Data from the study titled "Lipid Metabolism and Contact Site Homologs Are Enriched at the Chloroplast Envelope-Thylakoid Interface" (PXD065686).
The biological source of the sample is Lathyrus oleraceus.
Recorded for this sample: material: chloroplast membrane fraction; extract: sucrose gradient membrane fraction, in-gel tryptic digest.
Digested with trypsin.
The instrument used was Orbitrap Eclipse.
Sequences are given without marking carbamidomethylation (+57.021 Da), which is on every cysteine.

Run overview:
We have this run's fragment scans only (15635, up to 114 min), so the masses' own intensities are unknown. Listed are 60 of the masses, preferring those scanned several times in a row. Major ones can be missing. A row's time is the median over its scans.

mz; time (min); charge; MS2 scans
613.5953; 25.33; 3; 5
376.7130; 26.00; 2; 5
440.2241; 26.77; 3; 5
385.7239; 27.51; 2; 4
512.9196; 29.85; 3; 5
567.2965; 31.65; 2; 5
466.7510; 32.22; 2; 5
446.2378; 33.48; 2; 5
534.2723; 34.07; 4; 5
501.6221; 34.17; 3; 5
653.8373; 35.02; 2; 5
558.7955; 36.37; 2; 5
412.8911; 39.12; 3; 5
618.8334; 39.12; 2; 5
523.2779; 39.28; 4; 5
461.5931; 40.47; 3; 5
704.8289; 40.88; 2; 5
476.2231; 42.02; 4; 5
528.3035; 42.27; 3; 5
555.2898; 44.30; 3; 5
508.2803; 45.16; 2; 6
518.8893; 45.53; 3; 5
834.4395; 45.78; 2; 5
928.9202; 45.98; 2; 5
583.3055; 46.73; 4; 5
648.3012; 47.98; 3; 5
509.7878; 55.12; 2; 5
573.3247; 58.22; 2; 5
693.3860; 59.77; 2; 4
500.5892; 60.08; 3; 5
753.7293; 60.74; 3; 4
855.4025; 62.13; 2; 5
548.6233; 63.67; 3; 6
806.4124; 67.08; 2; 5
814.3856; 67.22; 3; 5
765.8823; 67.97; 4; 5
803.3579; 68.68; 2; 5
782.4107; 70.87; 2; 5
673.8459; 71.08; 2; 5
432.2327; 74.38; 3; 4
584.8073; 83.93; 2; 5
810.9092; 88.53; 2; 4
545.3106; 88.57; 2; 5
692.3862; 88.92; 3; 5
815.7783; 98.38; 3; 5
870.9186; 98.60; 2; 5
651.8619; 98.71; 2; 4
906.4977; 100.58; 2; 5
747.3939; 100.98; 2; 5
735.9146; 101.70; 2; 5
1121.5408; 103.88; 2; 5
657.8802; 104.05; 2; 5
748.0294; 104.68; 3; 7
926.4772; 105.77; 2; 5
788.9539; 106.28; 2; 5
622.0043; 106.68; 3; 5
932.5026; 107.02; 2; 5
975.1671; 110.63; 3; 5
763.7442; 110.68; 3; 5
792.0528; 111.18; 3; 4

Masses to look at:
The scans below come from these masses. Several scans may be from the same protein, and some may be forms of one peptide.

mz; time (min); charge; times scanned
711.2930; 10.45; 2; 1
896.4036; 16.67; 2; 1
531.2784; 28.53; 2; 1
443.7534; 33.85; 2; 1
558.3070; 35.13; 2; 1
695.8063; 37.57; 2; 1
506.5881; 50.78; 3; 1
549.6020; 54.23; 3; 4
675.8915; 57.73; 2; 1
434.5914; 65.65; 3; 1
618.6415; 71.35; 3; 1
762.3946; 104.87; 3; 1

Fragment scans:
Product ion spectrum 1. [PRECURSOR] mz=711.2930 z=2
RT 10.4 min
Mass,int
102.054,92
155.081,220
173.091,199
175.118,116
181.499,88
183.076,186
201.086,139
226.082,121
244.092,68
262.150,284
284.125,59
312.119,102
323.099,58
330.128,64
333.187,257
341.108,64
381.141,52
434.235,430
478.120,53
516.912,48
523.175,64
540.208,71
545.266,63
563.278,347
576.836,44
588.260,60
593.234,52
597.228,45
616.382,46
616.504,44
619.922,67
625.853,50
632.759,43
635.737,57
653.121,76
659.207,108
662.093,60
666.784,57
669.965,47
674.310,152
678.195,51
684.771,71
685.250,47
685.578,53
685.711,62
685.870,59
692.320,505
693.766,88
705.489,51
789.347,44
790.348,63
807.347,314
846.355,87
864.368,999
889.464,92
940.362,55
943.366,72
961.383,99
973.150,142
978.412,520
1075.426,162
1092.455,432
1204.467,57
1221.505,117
Fragment ions: 102.05 a1 | 173.09 a2 | 175.12 y1 | 183.08 b2-H2O | 201.09 b2 | 226.08 internal EN-H2O | 244.09 internal EN | 262.15 y2 | 312.12 b3-H2O | 330.13 b3 | 333.19 y3 | 434.24 y4 | 540.21 b5-H2O | 545.27 y5-H2O | 563.28 y5 | 597.23 b6-H2O | 674.31 y6-H2O | 692.32 y6 | 807.35 y7 | 846.36 y8-H2O | 864.37 y8 | 961.38 y9-NH3 | 978.41 y9 | 1075.43 y10-NH3 | 1092.46 y10 | 1204.47 y11-NH3 | 1221.51 y11
Candidate sequences:
  EAENNGDEETASR (confident)
Source protein: Uncharacterized protein (KIW84_030279, A0A9D5AZ73)

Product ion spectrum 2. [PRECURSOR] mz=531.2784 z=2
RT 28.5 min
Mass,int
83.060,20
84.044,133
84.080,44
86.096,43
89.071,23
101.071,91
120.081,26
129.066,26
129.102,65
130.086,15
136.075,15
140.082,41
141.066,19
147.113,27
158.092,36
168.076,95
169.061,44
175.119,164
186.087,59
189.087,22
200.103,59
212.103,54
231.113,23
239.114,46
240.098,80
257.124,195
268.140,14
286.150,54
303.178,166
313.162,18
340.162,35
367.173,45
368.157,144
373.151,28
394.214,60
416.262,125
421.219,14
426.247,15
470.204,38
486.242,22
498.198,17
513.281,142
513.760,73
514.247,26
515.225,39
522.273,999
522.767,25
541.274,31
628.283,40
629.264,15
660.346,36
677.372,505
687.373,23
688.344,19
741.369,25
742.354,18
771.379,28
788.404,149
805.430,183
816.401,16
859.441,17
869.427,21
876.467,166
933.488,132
Fragment ions: 84.04 Q-NH3 immonium | 86.10 L/I immonium | 101.07 a1 | 120.08 F immonium | 129.07 internal GA | 158.09 a2 | 168.08 b2-H2O | 169.06 b2-NH3 | 175.12 y1 | 186.09 b2 | 200.10 internal AQ | 239.11 b3-H2O | 240.10 b3-NH3 | 257.12 b3 | 286.15 y2-NH3 | 303.18 y2 | 367.17 b4-H2O | 368.16 b4-NH3 | 416.26 y3 | 513.28 y4-NH3 | 515.23 b5-NH3 | 522.27 precursor-H2O²⁺ | 522.77 precursor-NH3²⁺ | 628.28 b6-H2O | 629.26 b6-NH3 | 660.35 y5-NH3 | 677.37 y5 | 741.37 b7-H2O | 742.35 b7-NH3 | 788.40 y6-NH3 | 805.43 y6 | 859.44 y7-NH3 | 869.43 b8-H2O | 876.47 y7 | 933.49 y8
Candidate sequences:
  QGAQFNIQR (confident)
Source protein: CREG-like beta-barrel domain-containing protein (KIW84_076906, A0A9D4VZI7)

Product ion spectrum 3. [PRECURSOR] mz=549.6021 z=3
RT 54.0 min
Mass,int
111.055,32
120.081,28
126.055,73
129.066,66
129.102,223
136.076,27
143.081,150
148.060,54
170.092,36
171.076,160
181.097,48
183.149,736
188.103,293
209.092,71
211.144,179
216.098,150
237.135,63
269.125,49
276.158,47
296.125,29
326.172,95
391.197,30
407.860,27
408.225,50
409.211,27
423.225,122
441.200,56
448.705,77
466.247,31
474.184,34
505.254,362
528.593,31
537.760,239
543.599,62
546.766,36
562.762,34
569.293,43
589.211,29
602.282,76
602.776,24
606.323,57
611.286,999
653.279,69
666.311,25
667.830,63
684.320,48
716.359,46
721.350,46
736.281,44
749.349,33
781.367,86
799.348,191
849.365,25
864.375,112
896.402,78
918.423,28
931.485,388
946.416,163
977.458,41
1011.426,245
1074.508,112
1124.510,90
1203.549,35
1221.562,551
Fragment ions: 120.08 F immonium | 148.06 y1 | 183.15 internal PI-CO | 188.10 a2 | 211.14 internal PI | 216.10 b2 | 276.16 y2 | 296.13 b3-NH3 | 326.17 internal PID | 391.20 y6²⁺ | 408.23 b4-H2O | 409.21 b4-NH3 | 423.23 y3 | 441.20 internal PIDD | 448.71 y7²⁺ | 474.18 internal DDKD | 543.60 precursor-H2O³⁺ | 546.77 b10-NH3²⁺ | 562.76 y9²⁺ | 569.29 internal PIDDK | 602.28 y10-H2O²⁺ | 602.78 y10-NH3²⁺ | 611.29 y10²⁺ | 653.28 y5 | 667.83 y11²⁺ | 684.32 internal PIDDKD | 716.36 y12²⁺ | 781.37 y6 | 896.40 y7 | 1011.43 y8 | 1124.51 y9 | 1203.55 y10-H2O | 1221.56 y10
Candidate sequences:
  NTPIPIDDKDDFKE (confident)
Source protein: Sodium/pyruvate cotransporter bass2 (KIW84_041444, A0A9D5ALA9)

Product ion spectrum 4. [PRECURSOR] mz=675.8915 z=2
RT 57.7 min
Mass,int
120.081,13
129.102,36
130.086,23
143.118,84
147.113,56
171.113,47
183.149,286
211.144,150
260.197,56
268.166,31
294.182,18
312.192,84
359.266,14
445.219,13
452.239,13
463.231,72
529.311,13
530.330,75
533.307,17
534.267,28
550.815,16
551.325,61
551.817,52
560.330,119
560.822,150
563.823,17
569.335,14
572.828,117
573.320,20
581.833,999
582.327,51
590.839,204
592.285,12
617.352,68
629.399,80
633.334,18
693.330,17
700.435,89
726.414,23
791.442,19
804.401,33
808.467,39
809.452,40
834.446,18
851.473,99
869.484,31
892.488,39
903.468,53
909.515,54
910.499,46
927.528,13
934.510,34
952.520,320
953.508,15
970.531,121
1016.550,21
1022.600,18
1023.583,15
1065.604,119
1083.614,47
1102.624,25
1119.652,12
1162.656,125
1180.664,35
Fragment ions: no ion series assigned
Candidate sequences: not identified

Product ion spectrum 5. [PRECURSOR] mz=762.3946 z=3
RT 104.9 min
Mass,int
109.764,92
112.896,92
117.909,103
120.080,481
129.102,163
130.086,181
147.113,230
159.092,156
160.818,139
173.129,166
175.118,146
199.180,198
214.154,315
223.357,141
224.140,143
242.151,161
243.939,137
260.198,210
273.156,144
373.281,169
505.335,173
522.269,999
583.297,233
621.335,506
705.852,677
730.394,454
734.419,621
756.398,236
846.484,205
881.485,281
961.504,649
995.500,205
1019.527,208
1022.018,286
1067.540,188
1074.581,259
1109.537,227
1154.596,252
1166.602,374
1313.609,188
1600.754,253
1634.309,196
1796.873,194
Fragment ions: no ion series assigned
Candidate sequences: no confident match

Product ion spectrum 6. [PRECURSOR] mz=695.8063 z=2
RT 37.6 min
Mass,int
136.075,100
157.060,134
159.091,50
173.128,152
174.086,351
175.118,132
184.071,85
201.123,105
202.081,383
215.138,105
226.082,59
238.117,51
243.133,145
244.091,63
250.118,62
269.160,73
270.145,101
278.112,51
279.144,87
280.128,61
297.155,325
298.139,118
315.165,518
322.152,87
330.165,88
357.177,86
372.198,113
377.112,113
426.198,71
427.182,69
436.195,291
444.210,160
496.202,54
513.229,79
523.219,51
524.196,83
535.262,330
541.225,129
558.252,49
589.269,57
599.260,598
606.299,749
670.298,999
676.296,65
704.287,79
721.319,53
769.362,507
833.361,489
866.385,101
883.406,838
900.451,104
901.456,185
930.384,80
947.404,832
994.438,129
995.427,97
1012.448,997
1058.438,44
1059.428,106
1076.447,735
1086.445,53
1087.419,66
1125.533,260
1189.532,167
Fragment ions: 136.08 Y immonium | 173.13 internal SL-CO | 174.09 a2 | 175.12 y1 | 184.07 b2-H2O | 201.12 internal SL | 202.08 b2 | 215.14 internal LE-CO | 226.08 internal EN-H2O | 243.13 internal LE | 244.09 internal EN | 250.12 internal NY-CO | 278.11 internal NY | 297.16 b3-H2O | 298.14 b3-NH3 | 315.17 b3 | 322.15 y2 | 330.17 internal SLE | 357.18 internal LEN | 372.20 y3-CH4SO | 426.20 b4-H2O | 427.18 b4-NH3 | 436.20 y3 | 444.21 b4 | 535.26 y4-CH4SO | 541.23 b5-NH3 | 558.25 b5 | 599.26 y4 | 606.30 y5-CH4SO | 670.30 y5 | 704.29 b6-NH3 | 721.32 b6 | 769.36 y6-CH4SO | 833.36 y6 | 883.41 y7-CH4SO | 930.38 y7-NH3 | 947.40 y7 | 1012.45 y8-CH4SO | 1058.44 y8-H2O | 1059.43 y8-NH3 | 1076.45 y8 | 1125.53 y9-CH4SO | 1189.53 y9
Candidate sequences:
  NSLENYAYNM[Oxidation]R (confident)
Source protein: a variant or close relative of Mediator of RNA polymerase II transcription subunit 37c (KIW84_031828, A0A9D4XTA7)

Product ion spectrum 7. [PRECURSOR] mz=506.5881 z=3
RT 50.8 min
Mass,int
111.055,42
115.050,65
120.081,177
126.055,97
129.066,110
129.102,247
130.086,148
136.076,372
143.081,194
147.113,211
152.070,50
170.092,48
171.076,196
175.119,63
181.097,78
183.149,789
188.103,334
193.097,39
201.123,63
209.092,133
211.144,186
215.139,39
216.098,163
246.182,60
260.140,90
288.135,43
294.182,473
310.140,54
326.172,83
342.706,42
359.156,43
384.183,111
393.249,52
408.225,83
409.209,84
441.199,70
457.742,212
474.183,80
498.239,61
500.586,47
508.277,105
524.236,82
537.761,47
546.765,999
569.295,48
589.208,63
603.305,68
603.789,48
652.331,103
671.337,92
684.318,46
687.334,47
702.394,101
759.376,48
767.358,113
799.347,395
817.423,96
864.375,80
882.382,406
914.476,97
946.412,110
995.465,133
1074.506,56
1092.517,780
Compared with scan 3, the neutral mass is about 129.04 Da lighter. The peaks in common include scan 3's b2. Moved by the same mass: that scan's y2 to 147.11 (y1 here), y3 to 294.18 (y2 here), y5 to 524.24 (y4 here), y6 to 652.33 (y5 here), y7 to 767.36 (y6 here).
Fragment ions: 120.08 F immonium | 129.10 y1-H2O | 130.09 y1-NH3 | 147.11 y1 | 183.15 internal PI-CO | 188.10 a2 | 211.14 internal PI | 216.10 b2 | 294.18 y2 | 326.17 internal PID | 359.16 internal DDK | 384.18 y6²⁺ | 408.23 b4-H2O | 409.21 y3 | 441.20 internal PIDD | 474.18 internal DDKD | 498.24 y8²⁺ | 500.59 precursor-H2O³⁺ | 524.24 y4 | 537.76 y9-H2O²⁺ | 546.77 y9²⁺ | 569.30 internal PIDDK | 603.31 y10²⁺ | 603.79 b11-H2O²⁺ | 652.33 y5 | 684.32 internal PIDDKD | 759.38 precursor²⁺ | 767.36 y6 | 864.38 y7-H2O | 882.38 y7 | 995.47 y8 | 1074.51 y9-H2O | 1092.52 y9
Candidate sequences:
  NTPIPIDDKDDFK (confident)
Source protein: Sodium/pyruvate cotransporter bass2 (KIW84_041444, A0A9D5ALA9)

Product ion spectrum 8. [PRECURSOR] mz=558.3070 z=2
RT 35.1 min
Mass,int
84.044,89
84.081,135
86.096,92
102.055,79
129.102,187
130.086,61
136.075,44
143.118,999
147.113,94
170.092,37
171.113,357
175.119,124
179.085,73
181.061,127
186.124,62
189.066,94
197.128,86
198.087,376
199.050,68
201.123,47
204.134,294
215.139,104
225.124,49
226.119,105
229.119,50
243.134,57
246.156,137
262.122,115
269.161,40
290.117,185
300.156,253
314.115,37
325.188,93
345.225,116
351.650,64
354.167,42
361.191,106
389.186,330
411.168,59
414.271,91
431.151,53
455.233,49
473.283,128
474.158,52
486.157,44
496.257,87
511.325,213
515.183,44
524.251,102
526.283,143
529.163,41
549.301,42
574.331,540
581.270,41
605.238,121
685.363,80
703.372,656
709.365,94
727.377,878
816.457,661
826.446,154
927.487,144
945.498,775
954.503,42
Fragment ions: 84.04 E-H2O immonium | 86.10 L/I immonium | 102.06 E immonium | 143.12 a2 | 171.11 b2 | 175.12 y1 | 201.12 internal VE-CO | 215.14 internal EL-CO | 225.12 internal EL-H2O | 229.12 internal VE | 243.13 internal EL | 246.16 y2 | 300.16 b3 | 345.23 y3 | 473.28 y4 | 549.30 precursor-H2O²⁺ | 574.33 y5 | 685.36 y6-H2O | 703.37 y6 | 816.46 y7 | 927.49 y8-H2O | 945.50 y8
Candidate sequences:
  AVELETQVAR (confident)
Source protein: Peroxisomal and mitochondrial division factor 2-like (KIW84_020424, A0A9D5B7B8)

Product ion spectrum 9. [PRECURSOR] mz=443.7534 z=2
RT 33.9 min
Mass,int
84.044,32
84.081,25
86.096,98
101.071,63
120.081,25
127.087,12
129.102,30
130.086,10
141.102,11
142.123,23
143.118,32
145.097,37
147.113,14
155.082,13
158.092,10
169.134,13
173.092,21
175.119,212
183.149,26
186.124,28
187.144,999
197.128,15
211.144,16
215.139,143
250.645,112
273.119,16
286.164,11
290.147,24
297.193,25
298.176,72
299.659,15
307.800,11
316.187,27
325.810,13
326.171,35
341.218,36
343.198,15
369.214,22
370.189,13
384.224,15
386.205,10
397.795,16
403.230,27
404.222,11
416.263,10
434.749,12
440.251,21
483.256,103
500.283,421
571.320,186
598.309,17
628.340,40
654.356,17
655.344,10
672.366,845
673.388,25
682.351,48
Fragment ions: 86.10 L/I immonium | 145.10 internal TA-CO | 155.08 internal TA-H2O | 158.09 y1-NH3 | 173.09 internal TA | 175.12 y1 | 183.15 internal PL-CO | 187.14 a2 | 197.13 b2-H2O | 211.14 internal PL | 215.14 b2 | 250.65 y4²⁺ | 273.12 y2-NH3 | 286.16 y5²⁺ | 290.15 y2 | 298.18 b3-H2O | 316.19 b3 | 326.17 internal PLD | 369.21 b4-H2O | 384.22 y7-H2O²⁺ | 386.21 y3-NH3 | 403.23 y3 | 434.75 precursor-H2O²⁺ | 483.26 y4-NH3 | 500.28 y4 | 571.32 y5 | 654.36 y6-H2O | 655.34 y6-NH3 | 672.37 y6
Candidate sequences:
  TLTAPLDR (confident)
Source protein: Uncharacterized protein (KIW84_076701, A0A9D4W0K0)

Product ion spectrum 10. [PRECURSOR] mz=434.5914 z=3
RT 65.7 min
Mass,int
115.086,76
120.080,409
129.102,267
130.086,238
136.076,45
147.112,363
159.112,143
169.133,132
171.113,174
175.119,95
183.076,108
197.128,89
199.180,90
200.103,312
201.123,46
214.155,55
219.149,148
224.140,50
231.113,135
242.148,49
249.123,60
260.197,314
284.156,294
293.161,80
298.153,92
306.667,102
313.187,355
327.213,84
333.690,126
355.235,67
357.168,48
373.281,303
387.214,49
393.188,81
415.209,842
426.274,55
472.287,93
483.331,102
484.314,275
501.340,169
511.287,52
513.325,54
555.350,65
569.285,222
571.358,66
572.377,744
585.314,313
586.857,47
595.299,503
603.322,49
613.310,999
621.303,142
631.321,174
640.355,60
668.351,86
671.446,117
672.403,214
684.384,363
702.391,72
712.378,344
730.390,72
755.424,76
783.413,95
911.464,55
Fragment ions: 120.08 F immonium | 129.10 y1-H2O | 130.09 y1-NH3 | 147.11 y1 | 171.11 internal VA | 200.10 internal AQ | 201.12 internal TV | 249.12 a2 | 260.20 y2 | 313.19 internal AQL | 355.24 internal QLL | 373.28 y3 | 415.21 b3-H2O | 426.27 y8-H2O²⁺ | 483.33 y4-H2O | 484.31 y4-NH3 | 501.34 y4 | 513.33 y9²⁺ | 555.35 y5-NH3 | 572.38 y5 | 586.86 y10²⁺ | 603.32 a5 | 613.31 b5-H2O | 631.32 b5 | 671.45 y6 | 702.39 a6 | 712.38 b6-H2O | 730.39 b6 | 783.41 b7-H2O
Candidate sequences:
  EFRPTVAQLLK (confident)
Source protein: Uncharacterized protein (KIW84_076701, A0A9D4W0K0)

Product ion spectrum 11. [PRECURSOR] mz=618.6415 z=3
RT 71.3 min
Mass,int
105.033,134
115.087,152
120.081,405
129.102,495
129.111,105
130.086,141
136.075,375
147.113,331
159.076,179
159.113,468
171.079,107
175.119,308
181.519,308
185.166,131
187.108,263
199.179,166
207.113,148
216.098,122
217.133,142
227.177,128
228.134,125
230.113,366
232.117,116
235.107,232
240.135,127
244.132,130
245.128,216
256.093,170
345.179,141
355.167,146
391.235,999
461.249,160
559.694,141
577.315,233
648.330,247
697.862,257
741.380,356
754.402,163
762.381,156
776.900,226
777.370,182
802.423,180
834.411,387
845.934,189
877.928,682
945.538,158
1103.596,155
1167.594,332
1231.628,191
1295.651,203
Fragment ions: 120.08 F immonium | 129.10 y1-H2O | 130.09 y1-NH3 | 147.11 y1 | 159.08 internal AS | 159.11 a2 | 187.11 b2 | 216.10 internal QS | 217.13 internal PF-CO | 228.13 internal VQ | 245.13 internal PF | 391.24 y3 | 577.32 y4 | 648.33 y10²⁺ | 697.86 y11²⁺ | 741.38 y12²⁺ | 776.90 y13²⁺ | 834.41 y14²⁺ | 845.93 y15-CH4SO²⁺ | 877.93 y15²⁺ | 1103.60 y9-CH4SO | 1167.59 y9 | 1295.65 y10
Candidate sequences:
  VSDASVQSDM[Oxidation]KLWPFK (confident)
Source protein: Mediator of RNA polymerase II transcription subunit 37c (KIW84_031828, A0A9D4XTA7)

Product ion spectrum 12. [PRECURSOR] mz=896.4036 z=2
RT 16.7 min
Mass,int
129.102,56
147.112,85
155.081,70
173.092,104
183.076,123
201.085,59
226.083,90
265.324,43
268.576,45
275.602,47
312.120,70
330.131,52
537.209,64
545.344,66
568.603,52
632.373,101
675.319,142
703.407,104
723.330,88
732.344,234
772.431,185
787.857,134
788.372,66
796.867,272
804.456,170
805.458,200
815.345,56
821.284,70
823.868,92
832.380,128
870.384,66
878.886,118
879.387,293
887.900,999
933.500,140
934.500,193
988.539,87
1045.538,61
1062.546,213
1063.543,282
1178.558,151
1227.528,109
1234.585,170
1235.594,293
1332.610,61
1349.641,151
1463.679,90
Relative to scan 1, this peptide measures about 370.22 Da heavier. The peaks in common include that scan's b2 and b3. Shifted by that mass: that scan's y1 to 545.34 (y4 here), y2 to 632.37 (y5 here), y3 to 703.41 (y6 here), y4 to 804.46 (y7 here), y5 to 933.50 (y8 here).
Fragment ions: 129.10 y1-H2O | 147.11 y1 | 173.09 a2 | 183.08 b2-H2O | 201.09 b2 | 312.12 b3-H2O | 330.13 b3 | 545.34 y4 | 632.37 y5 | 703.41 y6 | 723.33 y13-NH3²⁺ | 787.86 y14-NH3²⁺ | 804.46 y7 | 887.90 precursor-NH3²⁺ | 933.50 y8 | 1062.55 y9 | 1063.54 y9 isotope | 1234.59 y11
Candidate sequences:
  EAENNGDEETASRLEK (confident)
Source protein: Uncharacterized protein (KIW84_030279, A0A9D5AZ73)

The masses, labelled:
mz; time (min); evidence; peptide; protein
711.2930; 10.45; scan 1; EAENNGDEETASR; Uncharacterized protein (A0A9D5AZ73)
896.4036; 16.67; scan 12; EAENNGDEETASRLEK; Uncharacterized protein (A0A9D5AZ73)
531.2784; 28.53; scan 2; QGAQFNIQR; CREG-like beta-barrel domain-containing protein (A0A9D4VZI7)
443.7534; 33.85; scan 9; TLTAPLDR; Uncharacterized protein (A0A9D4W0K0)
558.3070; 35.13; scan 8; AVELETQVAR; Peroxisomal and mitochondrial division factor 2-like (A0A9D5B7B8)
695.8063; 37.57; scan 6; NSLENYAYNM[Oxidation]R; a variant or close relative of Mediator of RNA polymerase II transcription subunit 37c (A0A9D4XTA7)
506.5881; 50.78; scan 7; NTPIPIDDKDDFK; Sodium/pyruvate cotransporter bass2 (A0A9D5ALA9)
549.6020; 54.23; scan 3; NTPIPIDDKDDFKE; Sodium/pyruvate cotransporter bass2 (A0A9D5ALA9)
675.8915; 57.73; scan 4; unknown; -
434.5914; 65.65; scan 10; EFRPTVAQLLK; Uncharacterized protein (A0A9D4W0K0)
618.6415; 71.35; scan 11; VSDASVQSDM[Oxidation]KLWPFK; Mediator of RNA polymerase II transcription subunit 37c (A0A9D4XTA7)
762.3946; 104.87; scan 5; unknown; -

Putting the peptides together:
- Scans 1 and 12: 2 peptides of Uncharacterized protein (KIW84_030279, A0A9D5AZ73). These scans cover residues 153-168 of its 347 residues.
- Scans 3 and 7: 2 peptides of Sodium/pyruvate cotransporter bass2 (KIW84_041444, A0A9D5ALA9). These scans cover residues 403-416 of its 416 residues.
- Scans 6 and 11: 2 peptides of Mediator of RNA polymerase II transcription subunit 37c (KIW84_031828, A0A9D4XTA7) or of its close relatives.
- Scans 9 and 10: 2 peptides of Uncharacterized protein (KIW84_076701, A0A9D4W0K0). These scans cover residues 63-73 and 101-108 of its 380 residues.